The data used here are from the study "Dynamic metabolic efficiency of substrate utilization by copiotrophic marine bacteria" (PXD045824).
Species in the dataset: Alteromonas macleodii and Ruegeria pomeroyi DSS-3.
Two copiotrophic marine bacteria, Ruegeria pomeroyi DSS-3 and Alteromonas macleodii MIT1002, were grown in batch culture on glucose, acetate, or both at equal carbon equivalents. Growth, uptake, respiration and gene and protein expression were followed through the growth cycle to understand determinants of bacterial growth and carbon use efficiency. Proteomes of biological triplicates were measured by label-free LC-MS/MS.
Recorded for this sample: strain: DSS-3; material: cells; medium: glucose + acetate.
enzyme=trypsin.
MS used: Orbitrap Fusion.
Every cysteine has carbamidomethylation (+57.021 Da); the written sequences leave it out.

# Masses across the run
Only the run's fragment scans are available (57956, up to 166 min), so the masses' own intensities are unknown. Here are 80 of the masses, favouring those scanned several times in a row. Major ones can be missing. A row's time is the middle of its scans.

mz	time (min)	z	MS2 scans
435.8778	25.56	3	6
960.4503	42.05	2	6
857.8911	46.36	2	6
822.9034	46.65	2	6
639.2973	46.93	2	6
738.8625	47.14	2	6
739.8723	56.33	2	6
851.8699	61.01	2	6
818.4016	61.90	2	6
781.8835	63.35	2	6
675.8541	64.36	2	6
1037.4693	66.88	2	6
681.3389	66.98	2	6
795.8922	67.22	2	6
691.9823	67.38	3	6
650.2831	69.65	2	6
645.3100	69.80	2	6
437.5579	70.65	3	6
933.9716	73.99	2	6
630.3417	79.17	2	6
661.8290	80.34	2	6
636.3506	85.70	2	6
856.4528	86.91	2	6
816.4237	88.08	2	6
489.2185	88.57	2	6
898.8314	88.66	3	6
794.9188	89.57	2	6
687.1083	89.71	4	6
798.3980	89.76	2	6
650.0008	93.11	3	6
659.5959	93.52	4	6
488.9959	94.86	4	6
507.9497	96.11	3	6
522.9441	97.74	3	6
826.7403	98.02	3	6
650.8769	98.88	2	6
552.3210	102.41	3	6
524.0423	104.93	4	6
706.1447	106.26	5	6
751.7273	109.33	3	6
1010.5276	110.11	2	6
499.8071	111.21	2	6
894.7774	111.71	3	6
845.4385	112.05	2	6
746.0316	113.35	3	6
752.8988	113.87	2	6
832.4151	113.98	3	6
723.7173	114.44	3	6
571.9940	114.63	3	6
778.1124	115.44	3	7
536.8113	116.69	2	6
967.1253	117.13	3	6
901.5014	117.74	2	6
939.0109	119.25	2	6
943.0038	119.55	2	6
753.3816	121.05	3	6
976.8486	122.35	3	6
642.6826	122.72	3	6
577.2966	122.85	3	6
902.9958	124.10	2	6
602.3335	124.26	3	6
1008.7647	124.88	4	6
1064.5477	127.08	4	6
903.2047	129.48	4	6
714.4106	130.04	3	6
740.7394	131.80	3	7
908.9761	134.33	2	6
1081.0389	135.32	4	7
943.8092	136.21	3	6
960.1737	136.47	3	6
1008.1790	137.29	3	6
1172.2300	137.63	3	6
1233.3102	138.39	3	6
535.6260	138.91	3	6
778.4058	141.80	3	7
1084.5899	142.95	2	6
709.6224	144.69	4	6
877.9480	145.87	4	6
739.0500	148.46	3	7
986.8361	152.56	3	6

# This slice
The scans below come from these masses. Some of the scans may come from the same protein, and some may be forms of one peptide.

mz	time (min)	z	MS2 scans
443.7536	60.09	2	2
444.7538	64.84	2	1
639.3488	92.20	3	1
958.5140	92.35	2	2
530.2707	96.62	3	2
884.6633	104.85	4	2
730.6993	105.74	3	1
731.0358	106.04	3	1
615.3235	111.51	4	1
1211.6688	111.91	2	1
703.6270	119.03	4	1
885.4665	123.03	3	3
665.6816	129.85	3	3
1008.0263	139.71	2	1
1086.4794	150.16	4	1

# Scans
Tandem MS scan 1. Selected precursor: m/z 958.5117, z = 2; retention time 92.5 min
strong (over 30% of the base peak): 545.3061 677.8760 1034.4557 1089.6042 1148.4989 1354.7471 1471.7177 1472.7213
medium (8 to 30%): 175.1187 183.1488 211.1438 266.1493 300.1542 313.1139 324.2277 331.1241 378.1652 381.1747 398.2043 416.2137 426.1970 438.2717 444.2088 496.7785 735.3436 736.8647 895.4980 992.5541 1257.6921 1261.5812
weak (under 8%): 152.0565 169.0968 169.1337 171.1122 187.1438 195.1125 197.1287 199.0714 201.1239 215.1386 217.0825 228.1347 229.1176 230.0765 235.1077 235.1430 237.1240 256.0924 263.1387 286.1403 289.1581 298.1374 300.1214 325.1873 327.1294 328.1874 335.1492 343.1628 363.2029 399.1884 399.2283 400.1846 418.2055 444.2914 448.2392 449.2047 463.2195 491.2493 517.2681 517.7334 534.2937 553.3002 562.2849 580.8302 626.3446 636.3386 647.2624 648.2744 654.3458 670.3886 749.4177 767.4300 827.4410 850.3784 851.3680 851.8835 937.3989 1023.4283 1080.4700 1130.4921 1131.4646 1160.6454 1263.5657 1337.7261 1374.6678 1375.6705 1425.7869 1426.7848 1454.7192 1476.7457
Fragment matches:
- 175.1187: y1
- 444.2914: y4
- 670.3886: y6
- 895.4980: y9
- 992.5541: y10
- 496.7785: y10 2+
- 1089.6042: y11
- 545.3061: y11 2+
- 1160.6454: y12
- 1257.6921: y13
- 1354.7471: y14
- 677.8760: y14 2+
- 1425.7869: y15
- 263.1387: b2
- 378.1652: b3
- 491.2493: b4
- 562.2849: b5
- 1337.7261: y14-NH3
- 1454.7192: b15-H2O
- 235.1430: a2
- 534.2937: a5
- 169.0968: int(AP)
- 171.1122: int(GI)
- 195.1125: int(PP)
- 201.1239: int(DL-CO)
- 229.1176: int(DL)
- 266.1493: int(APP)
- 298.1374: int(APE)
- 300.1542: int(DLA)
- 328.1874: int(VDL)
- 363.2029: int(PPAP)
- 1426.7848: y15 13C
Putative peptide: YVDLAPPAPPPGAPEGIVR (highly likely, 90%)
From: OsmC-like family protein (SPO2301, Q5LR31)
Probably mixed in: GGDTLPLINPSDGTEICR [z=2] - b3 230.0765, b4 331.1241, y2 335.1492, b5 444.2088, b7 654.3458, y6 735.3436, b8 767.4300, y8 937.3989, y9 1034.4557, y10 1148.4989, y11 1261.5812, y12 1374.6678, y13 1471.7177

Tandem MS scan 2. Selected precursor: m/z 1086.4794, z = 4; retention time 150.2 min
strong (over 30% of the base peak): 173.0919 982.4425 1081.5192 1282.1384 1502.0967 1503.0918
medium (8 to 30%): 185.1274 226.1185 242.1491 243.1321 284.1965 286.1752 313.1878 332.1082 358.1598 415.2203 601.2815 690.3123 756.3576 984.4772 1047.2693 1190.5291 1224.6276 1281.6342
Fragment matches: nothing assigned
Putative peptide: no peptide assigned

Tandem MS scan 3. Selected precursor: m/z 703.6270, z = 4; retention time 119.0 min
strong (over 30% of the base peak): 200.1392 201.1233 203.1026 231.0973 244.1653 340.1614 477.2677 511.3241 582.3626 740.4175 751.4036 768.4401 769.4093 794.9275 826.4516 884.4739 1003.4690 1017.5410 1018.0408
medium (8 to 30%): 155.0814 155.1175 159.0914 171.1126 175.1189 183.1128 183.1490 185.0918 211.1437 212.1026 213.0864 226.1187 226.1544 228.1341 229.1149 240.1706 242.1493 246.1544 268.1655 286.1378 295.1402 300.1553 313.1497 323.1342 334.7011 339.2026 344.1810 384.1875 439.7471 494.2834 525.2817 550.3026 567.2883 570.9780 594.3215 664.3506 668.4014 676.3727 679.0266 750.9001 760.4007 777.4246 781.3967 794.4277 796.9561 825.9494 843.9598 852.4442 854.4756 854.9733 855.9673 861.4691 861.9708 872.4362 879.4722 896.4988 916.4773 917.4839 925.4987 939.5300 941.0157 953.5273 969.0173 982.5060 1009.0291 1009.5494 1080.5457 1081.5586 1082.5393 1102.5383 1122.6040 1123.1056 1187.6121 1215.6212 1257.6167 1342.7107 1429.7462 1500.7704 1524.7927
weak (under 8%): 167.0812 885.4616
Fragment matches:
- 175.1189: y1
- 668.4014: y5
- 334.7011: y5 2+
- 896.4988: y7
- 953.5273: y8
- 477.2677: y8 2+
- 676.3727: y12 2+
- 769.4093: y14 2+
- 825.9494: y15 2+
- 861.4691: y16 2+
- 925.4987: y17 2+
- 969.0173: y18 2+
- 1017.5410: y19 2+
- 1122.6040: y21 2+
- 228.1341: b2
- 567.2883: b5
- 777.4246: b7
- 879.4722: b25 3+
- 439.7471: y7-H2O 2+
- 1009.0291: y19-NH3 2+
- 760.4007: b7-NH3
- 200.1392: a2
- 242.1493: int(AIG)
- 286.1378: int(LDG)
- 295.1402: int(PSQ-H2O)
- 300.1553: int(IGE)
- 313.1497: int(PSQ)
- 339.2026: int(QPL)
- 340.1614: int(PNQ)
- 384.1875: int(PSQA)
- 494.2834: int(HVTR)
- 550.3026: int(PNQPL)
- 594.3215: int(PLPSQA)
- 826.4516: y15 2+ 13C
- 861.9708: y16 2+ 13C
- 1018.0408: y19 2+ 13C
- 1123.1056: y21 2+ 13C
Putative peptide: NLPNQPLPSQAIGEGLLDGLDHVTRR via the M+1 peak (almost certain, 99%)
From: Glycosyl transferase family 28 C-terminal domain-containing protein (SPO0555, Q5LVY9)

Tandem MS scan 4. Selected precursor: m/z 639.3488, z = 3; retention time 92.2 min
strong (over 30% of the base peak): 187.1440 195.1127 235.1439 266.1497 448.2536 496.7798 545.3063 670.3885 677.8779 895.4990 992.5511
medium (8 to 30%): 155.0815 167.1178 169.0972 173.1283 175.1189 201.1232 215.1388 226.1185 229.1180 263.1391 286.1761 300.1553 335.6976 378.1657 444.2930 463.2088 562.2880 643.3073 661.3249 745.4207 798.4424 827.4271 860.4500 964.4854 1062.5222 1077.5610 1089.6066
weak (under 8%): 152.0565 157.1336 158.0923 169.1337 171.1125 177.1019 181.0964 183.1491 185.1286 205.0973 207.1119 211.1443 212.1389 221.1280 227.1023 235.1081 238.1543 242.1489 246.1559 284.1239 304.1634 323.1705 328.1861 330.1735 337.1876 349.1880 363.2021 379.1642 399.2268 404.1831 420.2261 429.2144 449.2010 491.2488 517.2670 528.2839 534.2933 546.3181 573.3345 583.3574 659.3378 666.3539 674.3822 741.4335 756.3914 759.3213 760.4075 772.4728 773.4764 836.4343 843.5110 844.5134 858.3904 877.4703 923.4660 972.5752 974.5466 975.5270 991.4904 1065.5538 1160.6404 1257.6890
Same neutral mass as scan 1, in a different charge state and at about the same time. The peaks in common include that scan's y9, y10, y10 2+, y11, y11 2+, y12, y13 and y14 2+.
Fragment matches:
- 175.1189: y1
- 444.2930: y4
- 573.3345: y5
- 670.3885: y6
- 335.6976: y6 2+
- 798.4424: y8
- 895.4990: y9
- 448.2536: y9 2+
- 992.5511: y10
- 496.7798: y10 2+
- 1089.6066: y11
- 545.3063: y11 2+
- 1160.6404: y12
- 1257.6890: y13
- 677.8779: y14 2+
- 263.1391: b2
- 378.1657: b3
- 491.2488: b4
- 562.2880: b5
- 659.3378: b6
- 756.3914: b7
- 827.4271: b8
- 158.0923: y1-NH3
- 974.5466: y10-H2O
- 975.5270: y10-NH3
- 235.1439: a2
- 534.2933: a5
- 155.0815: int(PG)
- 157.1336: int(LA-CO)
- 167.1178: int(PP-CO)
- 169.0972: int(AP)
- 171.1125: int(GI)
- 185.1286: int(LA)
- 195.1127: int(PP)
- 201.1232: int(DL-CO)
- 226.1185: int(PGA)
- 227.1023: int(PE)
- 229.1180: int(DL)
- 266.1497: int(APP)
- 284.1239: int(PEG)
- 300.1553: int(DLA)
- 323.1705: int(PPGA)
- 328.1861: int(VDL)
- 337.1876: int(APPA)
- 349.1880: int(PPPG)
- 363.2021: int(PPAP)
- 399.2268: int(VDLA)
- 420.2261: int(PPPGA)
Putative peptide: YVDLAPPAPPPGAPEGIVR (almost certain, 99%)
From: OsmC-like family protein (SPO2301, Q5LR31)

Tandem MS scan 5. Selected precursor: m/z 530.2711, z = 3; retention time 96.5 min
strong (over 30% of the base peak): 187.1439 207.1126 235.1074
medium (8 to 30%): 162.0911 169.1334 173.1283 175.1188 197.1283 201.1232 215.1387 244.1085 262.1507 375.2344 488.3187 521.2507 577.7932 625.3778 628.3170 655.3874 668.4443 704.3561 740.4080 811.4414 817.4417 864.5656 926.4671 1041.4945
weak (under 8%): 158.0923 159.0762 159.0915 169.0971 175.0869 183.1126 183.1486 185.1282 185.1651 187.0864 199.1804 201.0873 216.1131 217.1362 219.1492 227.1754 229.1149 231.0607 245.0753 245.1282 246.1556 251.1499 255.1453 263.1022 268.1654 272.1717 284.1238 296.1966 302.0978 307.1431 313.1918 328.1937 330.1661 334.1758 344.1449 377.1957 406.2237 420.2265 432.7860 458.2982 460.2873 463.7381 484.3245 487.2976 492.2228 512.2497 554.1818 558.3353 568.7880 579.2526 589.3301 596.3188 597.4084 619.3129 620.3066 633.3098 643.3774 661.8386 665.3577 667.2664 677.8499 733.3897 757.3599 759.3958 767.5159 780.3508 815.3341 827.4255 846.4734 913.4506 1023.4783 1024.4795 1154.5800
Fragment matches:
- 175.1188: y1
- 262.1507: y2
- 375.2344: y3
- 488.3187: y4
- 625.3778: y5
- 313.1918: y5 2+
- 740.4080: y6
- 811.4414: y7
- 406.2237: y7 2+
- 926.4671: y8
- 463.7381: y8 2+
- 1041.4945: y9
- 521.2507: y9 2+
- 1154.5800: y10
- 577.7932: y10 2+
- 628.3170: y11 2+
- 677.8499: y12 2+
- 235.1074: b2
- 334.1758: b3
- 158.0923: y1-NH3
- 1023.4783: y9-H2O
- 512.2497: y9-H2O 2+
- 568.7880: y10-H2O 2+
- 619.3129: y11-H2O 2+
- 207.1126: a2
- 173.1283: int(VT-CO)
- 183.1126: int(VT-H2O)
- 187.1439: int(TL-CO)
- 197.1283: int(TL-H2O)
- 199.1804: int(LI-CO)
- 201.1232: int(VT)
- 215.1387: int(TL)
- 227.1754: int(LI)
- 231.0607: int(DD)
- 251.1499: int(HL)
- 302.0978: int(DDA)
- 330.1661: int(TLD)
- 344.1449: int(LDD)
- 1024.4795: y9-H2O 13C
Putative peptide: SFVTLDDADHLISR (almost certain, 99%)
From: OsmC-like family protein (SPO2301, Q5LR31)

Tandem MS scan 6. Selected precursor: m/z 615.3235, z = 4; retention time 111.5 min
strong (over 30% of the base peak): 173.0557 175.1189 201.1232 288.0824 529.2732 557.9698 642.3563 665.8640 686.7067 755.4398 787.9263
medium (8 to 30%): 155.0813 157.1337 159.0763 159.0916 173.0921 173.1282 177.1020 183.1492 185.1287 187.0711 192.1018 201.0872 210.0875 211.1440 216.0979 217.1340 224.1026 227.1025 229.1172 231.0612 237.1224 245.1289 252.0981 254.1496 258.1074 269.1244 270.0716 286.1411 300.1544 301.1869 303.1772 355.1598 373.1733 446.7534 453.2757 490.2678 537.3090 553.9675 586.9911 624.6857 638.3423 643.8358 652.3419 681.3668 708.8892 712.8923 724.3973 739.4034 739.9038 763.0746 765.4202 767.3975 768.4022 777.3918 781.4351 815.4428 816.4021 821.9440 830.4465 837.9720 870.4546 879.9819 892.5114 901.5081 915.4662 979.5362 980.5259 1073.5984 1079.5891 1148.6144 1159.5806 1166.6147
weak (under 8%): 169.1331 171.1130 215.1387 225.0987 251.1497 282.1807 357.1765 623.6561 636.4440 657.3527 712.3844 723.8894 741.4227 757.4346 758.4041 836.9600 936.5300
Fragment matches:
- 175.1189: y1
- 303.1772: y3
- 529.2732: y5
- 642.3563: y6
- 755.4398: y7
- 446.7534: y8 2+
- 979.5362: y9
- 490.2678: y9 2+
- 723.8894: y14 2+
- 830.4465: y16 2+
- 553.9675: y16 3+
- 879.9819: y17 2+
- 586.9911: y17 3+
- 936.5300: y18 2+
- 624.6857: y18 3+
- 686.7067: y20 3+
- 724.3973: y21 3+
- 173.0557: b2
- 288.0824: b3
- 270.0716: b3-H2O
- 258.1074: int(EGA)
- 286.1411: int(DLG)
- 300.1544: int(LGE)
- 355.1598: int(PEGA)
Putative peptide: GDDLGEIVGRPAAEVSHLLPEGAR (almost certain, 99%)
From: Lipoprotein (HW564_15435, A0A850LLG2)

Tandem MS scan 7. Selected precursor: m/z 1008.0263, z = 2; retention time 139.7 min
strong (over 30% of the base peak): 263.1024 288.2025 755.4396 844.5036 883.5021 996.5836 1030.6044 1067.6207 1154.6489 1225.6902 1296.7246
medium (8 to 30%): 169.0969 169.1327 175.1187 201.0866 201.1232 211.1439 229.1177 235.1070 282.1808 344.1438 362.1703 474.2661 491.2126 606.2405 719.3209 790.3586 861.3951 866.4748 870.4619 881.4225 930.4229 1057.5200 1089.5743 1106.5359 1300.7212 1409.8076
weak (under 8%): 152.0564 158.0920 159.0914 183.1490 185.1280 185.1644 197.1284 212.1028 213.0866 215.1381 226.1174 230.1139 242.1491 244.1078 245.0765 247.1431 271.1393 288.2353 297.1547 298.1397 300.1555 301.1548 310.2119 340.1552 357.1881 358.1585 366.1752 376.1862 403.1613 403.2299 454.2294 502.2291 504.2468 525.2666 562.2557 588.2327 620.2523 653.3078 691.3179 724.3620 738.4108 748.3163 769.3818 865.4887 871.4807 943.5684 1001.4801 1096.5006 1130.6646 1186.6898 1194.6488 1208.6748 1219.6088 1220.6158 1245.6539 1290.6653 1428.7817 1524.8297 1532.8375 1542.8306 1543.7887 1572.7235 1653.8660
Fragment matches:
- 175.1187: y1
- 288.2025: y2
- 403.2299: y3
- 474.2661: y4
- 755.4396: y7
- 883.5021: y8
- 996.5836: y9
- 1067.6207: y10
- 1154.6489: y11
- 1225.6902: y12
- 1296.7246: y13
- 1409.8076: y14
- 1524.8297: y15
- 1653.8660: y16
- 263.1024: b2
- 362.1703: b3
- 491.2126: b4
- 606.2405: b5
- 719.3209: b6
- 790.3586: b7
- 861.3951: b8
- 158.0920: y1-NH3
- 738.4108: y7-NH3
- 865.4887: y8-H2O
- 866.4748: y8-NH3
- 1208.6748: y12-NH3
- 588.2327: b5-H2O
- 930.4229: b9-H2O
- 235.1070: a2
- 169.0969: int(PA)
- 185.1280: int(IA)
- 201.1232: int(VE-CO)
- 212.1028: int(AAS-H2O)
- 226.1174: int(QP)
- 229.1177: int(VE)
- 230.1139: int(AAS)
- 242.1491: int(LQ)
- 245.0765: int(ED)
- 247.1431: int(FV)
- 282.1808: int(PAI)
- 297.1547: int(QPA)
- 300.1555: int(DIA)
- 344.1438: int(VED)
- 358.1585: int(EDI)
- 376.1862: int(FVE)
Putative peptide: DFVEDIAASALQPAIADLR (almost certain, 99%)
From: OsmC-like family protein (SPO2301, Q5LR31)
Probably mixed in: AAMEIHLDPGALAEATGANGVSVPALVAAFR [z=3] - b4 403.1613, b6 653.3078, y8 844.5036, b8 881.4225, y9 943.5684, y10 1030.6044, y12 1186.6898, b12 1219.6088

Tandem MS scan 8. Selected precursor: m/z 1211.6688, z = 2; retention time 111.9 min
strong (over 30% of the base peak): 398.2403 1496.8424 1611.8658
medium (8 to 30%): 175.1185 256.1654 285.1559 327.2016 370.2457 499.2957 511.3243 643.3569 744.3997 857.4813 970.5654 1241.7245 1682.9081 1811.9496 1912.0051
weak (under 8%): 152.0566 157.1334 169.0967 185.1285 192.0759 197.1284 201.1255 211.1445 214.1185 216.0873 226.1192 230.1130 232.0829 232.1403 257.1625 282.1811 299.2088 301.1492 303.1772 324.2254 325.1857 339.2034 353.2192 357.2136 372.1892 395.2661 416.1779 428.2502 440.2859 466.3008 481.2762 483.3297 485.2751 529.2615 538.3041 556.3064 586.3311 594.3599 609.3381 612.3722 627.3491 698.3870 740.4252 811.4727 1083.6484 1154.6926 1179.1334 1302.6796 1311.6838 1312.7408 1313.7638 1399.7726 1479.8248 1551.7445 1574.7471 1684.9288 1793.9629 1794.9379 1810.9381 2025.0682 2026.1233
Fragment matches:
- 175.1185: y1
- 232.1403: y2
- 303.1772: y3
- 499.2957: y5
- 586.3311: y6
- 643.3569: y7
- 744.3997: y8
- 857.4813: y9
- 970.5654: y10
- 1083.6484: y11
- 1154.6926: y12
- 1241.7245: y13
- 1312.7408: y14
- 1399.7726: y15
- 1496.8424: y16
- 1611.8658: y17
- 1682.9081: y18
- 1912.0051: y20
- 2025.0682: y21
- 185.1285: b2
- 256.1654: b3
- 327.2016: b4
- 398.2403: b5
- 511.3243: b6
- 612.3722: b7
- 740.4252: b8
- 811.4727: b9
- 1479.8248: y16-NH3
- 594.3599: b7-H2O
- 157.1334: a2
- 299.2088: a4
- 370.2457: a5
- 483.3297: a6
- 197.1284: int(PV)
- 214.1185: int(AAA)
- 230.1130: int(TQ)
- 301.1492: int(TQA)
- 325.1857: int(PVAG)
- 357.2136: int(AAIT)
- 416.1779: int(TQAD)
Putative peptide: ALAAAITQADPSASALILTGSPVAGR (almost certain, 99%)
From: Glycosyl transferase family 28 C-terminal domain-containing protein (SPO0555, Q5LVY9)

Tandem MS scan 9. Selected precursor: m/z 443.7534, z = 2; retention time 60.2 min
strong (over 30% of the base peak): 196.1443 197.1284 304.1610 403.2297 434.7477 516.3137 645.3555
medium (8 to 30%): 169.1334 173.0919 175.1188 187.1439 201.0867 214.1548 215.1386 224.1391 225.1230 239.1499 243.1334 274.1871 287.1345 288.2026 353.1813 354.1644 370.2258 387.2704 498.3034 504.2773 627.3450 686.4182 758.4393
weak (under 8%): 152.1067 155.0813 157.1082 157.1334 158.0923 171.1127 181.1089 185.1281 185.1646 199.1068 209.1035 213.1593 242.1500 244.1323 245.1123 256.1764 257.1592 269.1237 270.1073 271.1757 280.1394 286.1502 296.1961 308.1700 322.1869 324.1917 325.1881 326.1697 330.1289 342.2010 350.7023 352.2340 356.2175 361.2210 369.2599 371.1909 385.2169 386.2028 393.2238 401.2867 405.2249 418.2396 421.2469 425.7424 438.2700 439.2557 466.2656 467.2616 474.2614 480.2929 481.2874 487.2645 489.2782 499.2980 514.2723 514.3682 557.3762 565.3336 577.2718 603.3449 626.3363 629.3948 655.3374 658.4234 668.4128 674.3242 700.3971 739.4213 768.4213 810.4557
Fragment matches:
- 304.1610: y2
- 403.2297: y3
- 516.3137: y4
- 645.3555: y5
- 758.4393: y6
- 242.1500: b2
- 371.1909: b3
- 370.2258: b6 2+
- 286.1502: y2-H2O
- 287.1345: y2-NH3
- 385.2169: y3-H2O
- 386.2028: y3-NH3
- 498.3034: y4-H2O
- 627.3450: y5-H2O
- 224.1391: b2-H2O
- 225.1230: b2-NH3
- 353.1813: b3-H2O
- 354.1644: b3-NH3
- 466.2656: b4-H2O
- 565.3336: b5-H2O
- 361.2210: b6-H2O 2+
- 214.1548: a2
- 434.7477: precursor-H2O 2+
- 185.1646: int(LV-CO)
- 213.1593: int(LV)
- 243.1334: int(LE)
- 256.1764: int(VR)
- 324.1917: int(ELV-H2O)
- 342.2010: int(ELV)
- 356.2175: int(LEL)
- 369.2599: int(LVR)
Putative peptide: QLELVRE (highly likely, 90%)
From: Parvulin-like PPIase (SPO0058, Q5LWL7)
Probably mixed in: TLVAHALHAVGSR [z=3] - y1 175.1188, b2 215.1386, y4 418.2396, y5 489.2782, y6 626.3363, y7 739.4213, y8 810.4557

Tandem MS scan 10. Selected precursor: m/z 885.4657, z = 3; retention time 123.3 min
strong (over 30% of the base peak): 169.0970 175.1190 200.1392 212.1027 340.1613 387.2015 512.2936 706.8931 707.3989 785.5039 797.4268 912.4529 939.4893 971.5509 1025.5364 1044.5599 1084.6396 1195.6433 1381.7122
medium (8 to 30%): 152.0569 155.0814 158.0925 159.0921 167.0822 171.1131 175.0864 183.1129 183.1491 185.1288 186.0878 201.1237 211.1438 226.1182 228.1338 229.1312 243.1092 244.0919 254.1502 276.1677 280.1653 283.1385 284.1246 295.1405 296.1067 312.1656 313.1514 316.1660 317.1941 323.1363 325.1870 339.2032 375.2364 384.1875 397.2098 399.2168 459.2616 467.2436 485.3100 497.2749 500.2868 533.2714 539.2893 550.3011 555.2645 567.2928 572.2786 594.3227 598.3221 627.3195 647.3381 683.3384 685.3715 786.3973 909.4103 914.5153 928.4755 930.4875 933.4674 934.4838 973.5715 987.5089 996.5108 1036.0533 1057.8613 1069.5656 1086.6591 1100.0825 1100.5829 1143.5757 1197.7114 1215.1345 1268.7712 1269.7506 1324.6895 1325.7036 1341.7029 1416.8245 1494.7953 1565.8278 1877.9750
Fragment matches:
- 175.1190: y1
- 276.1677: y2
- 375.2364: y3
- 512.2936: y4
- 627.3195: y5
- 797.4268: y7
- 399.2168: y7 2+
- 912.4529: y8
- 1025.5364: y9
- 1195.6433: y11
- 598.3221: y11 2+
- 1324.6895: y12
- 1381.7122: y13
- 1494.7953: y14
- 1565.8278: y15
- 1877.9750: y18
- 939.4893: y18 2+
- 1044.5599: y20 2+
- 228.1338: b2
- 325.1870: b3
- 567.2928: b5
- 158.0925: y1-NH3
- 930.4875: y18-H2O 2+
- 987.5089: y19-NH3 2+
- 1036.0533: y20-NH3 2+
- 1100.0825: y21-NH3 2+
- 1143.5757: b11-NH3
- 200.1392: a2
- 244.0919: int(GEG)
- 295.1405: int(PSQ-H2O)
- 313.1514: int(PSQ)
- 339.2032: int(QPL)
- 340.1613: int(PNQ)
- 384.1875: int(PSQA)
- 497.2749: int(PSQAI)
- 550.3011: int(PNQPL)
- 594.3227: int(PLPSQA)
- 1100.5829: y21-NH3 2+ 13C
- 1325.7036: y12 13C
Putative peptide: NLPNQPLPSQAIGEGLLDGLDHVTR (almost certain, 99%)
From: Glycosyl transferase family 28 C-terminal domain-containing protein (SPO0555, Q5LVY9)

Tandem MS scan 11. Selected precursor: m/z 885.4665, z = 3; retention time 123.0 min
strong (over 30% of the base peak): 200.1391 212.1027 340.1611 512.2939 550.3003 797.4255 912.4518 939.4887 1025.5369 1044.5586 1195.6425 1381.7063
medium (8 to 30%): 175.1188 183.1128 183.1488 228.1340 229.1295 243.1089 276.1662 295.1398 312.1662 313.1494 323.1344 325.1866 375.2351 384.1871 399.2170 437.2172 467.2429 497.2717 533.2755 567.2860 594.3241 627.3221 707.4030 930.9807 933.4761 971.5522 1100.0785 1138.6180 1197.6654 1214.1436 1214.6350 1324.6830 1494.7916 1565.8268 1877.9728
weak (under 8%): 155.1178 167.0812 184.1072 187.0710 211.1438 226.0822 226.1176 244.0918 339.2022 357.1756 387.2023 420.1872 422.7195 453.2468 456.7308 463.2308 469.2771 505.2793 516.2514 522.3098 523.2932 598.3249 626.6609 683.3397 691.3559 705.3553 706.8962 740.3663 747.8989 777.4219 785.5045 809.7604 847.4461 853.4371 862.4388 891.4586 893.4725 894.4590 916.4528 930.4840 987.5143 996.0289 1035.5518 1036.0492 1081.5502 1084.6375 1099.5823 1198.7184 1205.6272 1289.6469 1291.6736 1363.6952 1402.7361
Same precursor as scan 10 and at about the same time. The peaks in common include that scan's y11 2+, y12, y13, y14, y15, y18, y18 2+ and y20 2+.
Fragment matches:
- 175.1188: y1
- 276.1662: y2
- 375.2351: y3
- 512.2939: y4
- 627.3221: y5
- 797.4255: y7
- 399.2170: y7 2+
- 912.4518: y8
- 456.7308: y8 2+
- 1025.5369: y9
- 1138.6180: y10
- 1195.6425: y11
- 598.3249: y11 2+
- 1324.6830: y12
- 1381.7063: y13
- 691.3559: y13 2+
- 1494.7916: y14
- 747.8989: y14 2+
- 1565.8268: y15
- 847.4461: y16 2+
- 1877.9728: y18
- 939.4887: y18 2+
- 996.0289: y19 2+
- 1044.5586: y20 2+
- 1214.1436: y23 2+
- 809.7604: y23 3+
- 228.1340: b2
- 325.1866: b3
- 567.2860: b5
- 777.4219: b7
- 1363.6952: y13-H2O
- 930.4840: y18-H2O 2+
- 930.9807: y18-NH3 2+
- 987.5143: y19-NH3 2+
- 1035.5518: y20-H2O 2+
- 1036.0492: y20-NH3 2+
- 1099.5823: y21-H2O 2+
- 1100.0785: y21-NH3 2+
- 1205.6272: y23-NH3 2+
- 200.1391: a2
- 183.1488: int(LP-CO)
- 184.1072: int(PN-CO)
- 187.0710: int(GE)
- 211.1438: int(LP)
- 212.1027: int(PN)
- 226.0822: int(GEG-H2O)
- 226.1176: int(QP)
- 243.1089: int(NQ)
- 244.0918: int(GEG)
- 295.1398: int(PSQ-H2O)
- 313.1494: int(PSQ)
- 339.2022: int(QPL)
- 340.1611: int(PNQ)
- 357.1756: int(IGEG)
- 384.1871: int(PSQA)
- 437.2172: int(PNQP)
- 453.2468: int(LPNQ)
- 497.2717: int(PSQAI)
- 550.3003: int(PNQPL)
- 594.3241: int(PLPSQA)
- 1214.6350: y23 2+ 13C
Putative peptide: NLPNQPLPSQAIGEGLLDGLDHVTR (almost certain, 99%)
From: Glycosyl transferase family 28 C-terminal domain-containing protein (SPO0555, Q5LVY9)

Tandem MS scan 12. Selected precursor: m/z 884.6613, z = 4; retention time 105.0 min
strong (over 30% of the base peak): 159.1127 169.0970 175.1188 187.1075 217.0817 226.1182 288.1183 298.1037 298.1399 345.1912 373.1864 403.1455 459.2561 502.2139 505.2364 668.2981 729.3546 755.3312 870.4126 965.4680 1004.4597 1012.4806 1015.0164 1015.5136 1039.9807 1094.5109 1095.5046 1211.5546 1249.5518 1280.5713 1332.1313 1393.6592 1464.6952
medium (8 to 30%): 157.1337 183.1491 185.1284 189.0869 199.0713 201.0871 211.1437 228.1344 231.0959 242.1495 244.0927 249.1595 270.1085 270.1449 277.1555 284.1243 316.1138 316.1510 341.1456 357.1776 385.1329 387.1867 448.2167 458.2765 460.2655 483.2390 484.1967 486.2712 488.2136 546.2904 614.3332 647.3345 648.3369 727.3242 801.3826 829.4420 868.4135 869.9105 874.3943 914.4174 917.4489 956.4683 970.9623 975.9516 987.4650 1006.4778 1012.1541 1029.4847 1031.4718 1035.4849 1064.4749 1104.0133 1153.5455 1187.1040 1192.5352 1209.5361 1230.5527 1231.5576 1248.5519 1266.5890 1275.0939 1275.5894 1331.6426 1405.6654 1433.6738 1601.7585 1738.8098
Fragment matches:
- 175.1188: y1
- 448.2167: y4
- 505.2364: y5
- 668.2981: y6
- 755.3312: y7
- 868.4135: y8
- 965.4680: y9
- 483.2390: y9 2+
- 1094.5109: y10
- 1209.5361: y11
- 1280.5713: y12
- 1393.6592: y13
- 1464.6952: y14
- 1601.7585: y15
- 801.3826: y15 2+
- 1738.8098: y16
- 869.9105: y16 2+
- 975.9516: y18 2+
- 1004.4597: y19 2+
- 1039.9807: y20 2+
- 1104.0133: y21 2+
- 1153.5455: y22 2+
- 1275.0939: y24 2+
- 1433.6738: y27 2+
- 1012.1541: y29 3+
- 187.1075: b2
- 316.1510: b3
- 387.1867: b4
- 502.2139: b5
- 727.3242: b8
- 874.3943: b9
- 1230.5527: b12
- 373.1864: y3-H2O
- 488.2136: y5-NH3
- 1031.4718: y20-NH3 2+
- 1095.5046: y21-NH3 2+
- 169.0970: b2-H2O
- 298.1399: b3-H2O
- 159.1127: a2
- 183.1491: int(PL-CO)
- 189.0869: int(SE-CO)
- 199.0713: int(SE-H2O)
- 201.0871: int(EA)
- 211.1437: int(PL)
- 217.0817: int(SE)
- 226.1182: int(PAG)
- 228.1344: int(VQ)
- 242.1495: int(LQ)
- 244.0927: int(QD)
- 270.1085: int(GPD)
- 284.1243: int(ADP)
- 288.1183: int(SEA)
- 298.1037: int(EAD-H2O)
- 316.1138: int(EAD)
- 341.1456: int(DPAG)
- 357.1776: int(LQD)
- 403.1455: int(SEAD)
- 486.2712: int(PAGFL)
- 614.3332: int(PAGFLQ)
- 870.4126: y16 2+ 13C
- 1012.4806: y29 3+ 13C
- 1231.5576: b12 13C
- 1275.5894: y24 2+ 13C
Putative peptide: VSEADPAGFLQDVQAGPDHHALADEPLSYGGTDR (almost certain, 99%)
From: OsmC-like family protein (SPO2301, Q5LR31)
Probably mixed in: IAVSLAEGTQMNAIGGADDWTSPGGTK [z=3] - b2 185.1284, y5 459.2561, y6 546.2904, y7 647.3345, y13 1248.5519

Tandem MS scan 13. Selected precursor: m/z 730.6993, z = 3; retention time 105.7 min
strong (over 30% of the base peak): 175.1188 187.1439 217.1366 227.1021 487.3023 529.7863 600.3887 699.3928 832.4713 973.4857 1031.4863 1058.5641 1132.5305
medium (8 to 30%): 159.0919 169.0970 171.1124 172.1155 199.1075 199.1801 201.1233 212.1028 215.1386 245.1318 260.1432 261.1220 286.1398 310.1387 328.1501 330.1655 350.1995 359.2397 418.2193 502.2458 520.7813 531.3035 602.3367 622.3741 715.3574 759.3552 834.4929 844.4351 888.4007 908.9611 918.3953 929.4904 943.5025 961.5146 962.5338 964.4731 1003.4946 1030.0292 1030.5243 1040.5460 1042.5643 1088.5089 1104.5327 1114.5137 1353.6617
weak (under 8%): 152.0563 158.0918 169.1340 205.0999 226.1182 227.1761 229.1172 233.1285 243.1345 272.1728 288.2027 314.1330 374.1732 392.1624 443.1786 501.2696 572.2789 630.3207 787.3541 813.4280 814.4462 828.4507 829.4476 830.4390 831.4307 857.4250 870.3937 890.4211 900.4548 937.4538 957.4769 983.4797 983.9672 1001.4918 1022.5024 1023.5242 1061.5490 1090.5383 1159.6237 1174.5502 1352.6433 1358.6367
Fragment matches:
- 175.1188: y1
- 288.2027: y2
- 359.2397: y3
- 487.3023: y4
- 600.3887: y5
- 832.4713: y7
- 961.5146: y8
- 1058.5641: y9
- 529.7863: y9 2+
- 1159.6237: y10
- 844.4351: y15 2+
- 908.9611: y16 2+
- 973.4857: y17 2+
- 1030.0292: y18 2+
- 245.1318: b2
- 374.1732: b3
- 918.3953: b8
- 1031.4863: b9
- 1132.5305: b10
- 1358.6367: b12
- 158.0918: y1-NH3
- 943.5025: y8-H2O
- 1040.5460: y9-H2O
- 520.7813: y9-H2O 2+
- 900.4548: y16-NH3 2+
- 964.4731: y17-H2O 2+
- 1114.5137: b10-H2O
- 787.3541: b14-NH3 2+
- 217.1366: a2
- 1104.5327: a10
- 171.1124: int(GL)
- 199.1075: int(TP)
- 227.1021: int(PE)
- 243.1345: int(LE)
- 286.1398: int(DGL)
- 310.1387: int(TPE-H2O)
- 328.1501: int(TPE)
- 572.2789: int(PETMI)
- 1030.5243: y18 2+ 13C
Putative peptide: MLEESRDGLTPETMIQAIR (almost certain, 99%)
From: Glycosyl transferase family 28 C-terminal domain-containing protein (SPO0555, Q5LVY9)
Probably mixed in: TLDIGSDKVLPYMKPTDEPNPALGWR [z=4] - b2 215.1386, b3 330.1655, y3 418.2193, y4 531.3035, y5 602.3367, y6 699.3928, b9 929.4904

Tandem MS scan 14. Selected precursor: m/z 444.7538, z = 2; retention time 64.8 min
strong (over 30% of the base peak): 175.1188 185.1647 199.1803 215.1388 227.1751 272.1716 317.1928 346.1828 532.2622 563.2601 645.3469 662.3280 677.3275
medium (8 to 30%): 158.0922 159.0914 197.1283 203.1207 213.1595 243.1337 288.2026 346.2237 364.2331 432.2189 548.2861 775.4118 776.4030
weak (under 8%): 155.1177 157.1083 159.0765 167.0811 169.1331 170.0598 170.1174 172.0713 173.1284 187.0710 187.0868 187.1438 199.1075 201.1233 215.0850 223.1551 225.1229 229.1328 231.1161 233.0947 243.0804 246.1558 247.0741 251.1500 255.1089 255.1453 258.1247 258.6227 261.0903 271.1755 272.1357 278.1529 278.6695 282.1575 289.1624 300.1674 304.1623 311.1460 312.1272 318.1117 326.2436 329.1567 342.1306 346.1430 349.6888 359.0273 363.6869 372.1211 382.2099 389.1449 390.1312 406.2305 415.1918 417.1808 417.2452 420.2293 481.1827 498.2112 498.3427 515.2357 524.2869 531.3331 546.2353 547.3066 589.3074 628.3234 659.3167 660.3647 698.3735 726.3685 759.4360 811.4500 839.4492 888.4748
Fragment matches:
- 175.1188: y1
- 246.1558: y2
- 317.1928: y3
- 432.2189: y4
- 563.2601: y5
- 662.3280: y6
- 775.4118: y7
- 227.1751: b2
- 326.2436: b3
- 157.1083: y1-H2O
- 158.0922: y1-NH3
- 300.1674: y3-NH3
- 415.1918: y4-NH3
- 546.2353: y5-NH3
- 199.1803: a2
- 159.0765: int(DA-CO)
- 185.1647: int(LV-CO)
- 187.0710: int(DA)
- 203.1207: int(VM-CO)
- 213.1595: int(LV)
- 231.1161: int(VM)
- 247.0741: int(MD)
- 318.1117: int(MDA)
- 346.1430: int(VMD)
- 417.1808: int(VMDA)
Putative peptide: LLVMDAAR (almost certain, 99%)
From: PH adaption potassium efflux system protein PhaD (phaD, Q5LPF3)

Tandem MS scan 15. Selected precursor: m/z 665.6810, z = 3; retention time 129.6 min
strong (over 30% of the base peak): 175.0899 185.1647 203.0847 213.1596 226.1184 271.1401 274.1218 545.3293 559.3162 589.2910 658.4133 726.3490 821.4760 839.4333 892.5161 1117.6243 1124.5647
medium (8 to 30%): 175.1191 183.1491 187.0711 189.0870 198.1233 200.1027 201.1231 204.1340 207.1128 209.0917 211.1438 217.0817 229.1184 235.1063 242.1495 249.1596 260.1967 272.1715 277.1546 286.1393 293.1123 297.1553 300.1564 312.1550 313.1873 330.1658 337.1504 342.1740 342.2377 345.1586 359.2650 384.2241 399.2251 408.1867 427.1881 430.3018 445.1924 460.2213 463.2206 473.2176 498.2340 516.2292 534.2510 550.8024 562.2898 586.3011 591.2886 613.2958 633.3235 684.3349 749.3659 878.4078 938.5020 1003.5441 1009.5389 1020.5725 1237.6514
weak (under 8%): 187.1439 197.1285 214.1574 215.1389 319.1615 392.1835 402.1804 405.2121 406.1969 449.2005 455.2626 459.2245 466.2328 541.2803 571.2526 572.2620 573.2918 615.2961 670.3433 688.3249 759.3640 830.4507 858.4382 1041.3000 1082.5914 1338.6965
Fragment matches:
- 260.1967: y2
- 359.2650: y3
- 430.3018: y4
- 545.3293: y5
- 658.4133: y6
- 821.4760: y7
- 892.5161: y8
- 1020.5725: y9
- 1117.6243: y10
- 559.3162: y10 2+
- 203.0847: b2
- 274.1218: b3
- 345.1586: b4
- 473.2176: b5
- 586.3011: b6
- 749.3659: b7
- 878.4078: b8
- 342.2377: y3-NH3
- 1003.5441: y9-NH3
- 550.8024: y10-NH3 2+
- 175.0899: a2
- 271.1401: int(AAQ)
- 286.1393: int(DAV)
- 297.1553: int(PQA)
- 300.1564: int(IDA)
- 313.1873: int(AQL)
- 384.2241: int(AAQL)
- 392.1835: int(YID)
- 399.2251: int(IDAV)
- 402.1804: int(MAAQ)
- 405.2121: int(QLY)
- 406.1969: int(LYE)
- 460.2213: int(PQAY)
- 463.2206: int(AYID)
- 688.3249: int(PQAYID)
Putative peptide: AMAAQLYEPQAYIDAVLK (almost certain, 99%)
From: PH adaption potassium efflux system protein PhaD (phaD, Q5LPF3)

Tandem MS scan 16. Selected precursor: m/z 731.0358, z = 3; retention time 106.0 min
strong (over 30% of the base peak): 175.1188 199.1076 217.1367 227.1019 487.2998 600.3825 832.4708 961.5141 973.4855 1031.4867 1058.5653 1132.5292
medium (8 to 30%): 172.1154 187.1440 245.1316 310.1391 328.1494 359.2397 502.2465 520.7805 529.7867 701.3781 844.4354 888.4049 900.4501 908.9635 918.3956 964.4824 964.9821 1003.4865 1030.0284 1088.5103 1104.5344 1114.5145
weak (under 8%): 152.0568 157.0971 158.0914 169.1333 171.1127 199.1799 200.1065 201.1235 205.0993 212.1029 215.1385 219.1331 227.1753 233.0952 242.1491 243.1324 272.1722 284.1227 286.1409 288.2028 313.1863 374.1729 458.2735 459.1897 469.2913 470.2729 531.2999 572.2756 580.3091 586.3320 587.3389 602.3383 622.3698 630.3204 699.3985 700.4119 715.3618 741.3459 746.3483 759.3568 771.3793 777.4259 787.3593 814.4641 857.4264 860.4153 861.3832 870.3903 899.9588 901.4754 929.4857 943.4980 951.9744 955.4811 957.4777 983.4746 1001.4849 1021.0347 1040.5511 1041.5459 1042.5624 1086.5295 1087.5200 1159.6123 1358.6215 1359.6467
Fragment matches:
- 175.1188: y1
- 288.2028: y2
- 359.2397: y3
- 487.2998: y4
- 600.3825: y5
- 832.4708: y7
- 961.5141: y8
- 1058.5653: y9
- 529.7867: y9 2+
- 1159.6123: y10
- 580.3091: y10 2+
- 844.4354: y15 2+
- 908.9635: y16 2+
- 973.4855: y17 2+
- 1030.0284: y18 2+
- 245.1316: b2
- 374.1729: b3
- 746.3483: b6
- 861.3832: b7
- 918.3956: b8
- 1031.4867: b9
- 1132.5292: b10
- 1358.6215: b12
- 158.0914: y1-NH3
- 469.2913: y4-H2O
- 470.2729: y4-NH3
- 814.4641: y7-H2O
- 943.4980: y8-H2O
- 1040.5511: y9-H2O
- 1041.5459: y9-NH3
- 520.7805: y9-H2O 2+
- 899.9588: y16-H2O 2+
- 900.4501: y16-NH3 2+
- 964.4824: y17-H2O 2+
- 1114.5145: b10-H2O
- 217.1367: a2
- 1003.4865: a9
- 1104.5344: a10
- 171.1127: int(GL)
- 187.1440: int(LT-CO)
- 199.1076: int(TP)
- 205.0993: int(TM-CO)
- 215.1385: int(LT)
- 227.1019: int(PE)
- 233.0952: int(TM)
- 242.1491: int(IQ)
- 243.1324: int(LE)
- 286.1409: int(DGL)
- 310.1391: int(TPE-H2O)
- 313.1863: int(IQA)
- 328.1494: int(TPE)
- 459.1897: int(PETM)
- 572.2756: int(PETMI)
- 964.9821: y17-H2O 2+ 13C
Putative peptide: MLEESRDGLTPETMIQAIR via the M+1 peak (almost certain, 99%)
From: Glycosyl transferase family 28 C-terminal domain-containing protein (SPO0555, Q5LVY9)

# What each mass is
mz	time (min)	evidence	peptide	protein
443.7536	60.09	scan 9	QLELVRE	Parvulin-like PPIase (Q5LWL7)
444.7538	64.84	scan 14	LLVMDAAR	phaD
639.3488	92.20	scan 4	YVDLAPPAPPPGAPEGIVR	OsmC-like family protein (Q5LR31)
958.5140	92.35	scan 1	YVDLAPPAPPPGAPEGIVR	OsmC-like family protein (Q5LR31)
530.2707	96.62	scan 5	SFVTLDDADHLISR	OsmC-like family protein (Q5LR31)
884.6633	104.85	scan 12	VSEADPAGFLQDVQAGPDHHALADEPLSYGGTDR	OsmC-like family protein (Q5LR31)
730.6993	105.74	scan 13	MLEESRDGLTPETMIQAIR	Glycosyl transferase family 28 C-terminal domain-containing protein (Q5LVY9)
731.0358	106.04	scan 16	MLEESRDGLTPETMIQAIR via the M+1 peak	Glycosyl transferase family 28 C-terminal domain-containing protein (Q5LVY9)
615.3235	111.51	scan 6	GDDLGEIVGRPAAEVSHLLPEGAR	Lipoprotein (A0A850LLG2)
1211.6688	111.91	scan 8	ALAAAITQADPSASALILTGSPVAGR	Glycosyl transferase family 28 C-terminal domain-containing protein (Q5LVY9)
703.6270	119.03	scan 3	NLPNQPLPSQAIGEGLLDGLDHVTRR via the M+1 peak	Glycosyl transferase family 28 C-terminal domain-containing protein (Q5LVY9)
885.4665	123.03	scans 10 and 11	NLPNQPLPSQAIGEGLLDGLDHVTR	Glycosyl transferase family 28 C-terminal domain-containing protein (Q5LVY9)
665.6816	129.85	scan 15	AMAAQLYEPQAYIDAVLK	phaD
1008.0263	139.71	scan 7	DFVEDIAASALQPAIADLR	OsmC-like family protein (Q5LR31)
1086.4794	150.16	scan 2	unknown	-

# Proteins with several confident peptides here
- Scans 1, 4, 5, 7 and 12: 4 peptides of OsmC-like family protein (SPO2301, Q5LR31). These scans cover residues 170-188, 219-232 and 250-302 of its 406 residues.
- Scans 3, 8, 10, 11, 13 and 16: 4 peptides of Glycosyl transferase family 28 C-terminal domain-containing protein (SPO0555, Q5LVY9). These scans cover residues 34-59 and 346-390 of its 404 residues.
- Scans 14 and 15: 2 peptides of PH adaption potassium efflux system protein PhaD (phaD, Q5LPF3). These scans cover residues 396-403 and 494-511 of its 515 residues.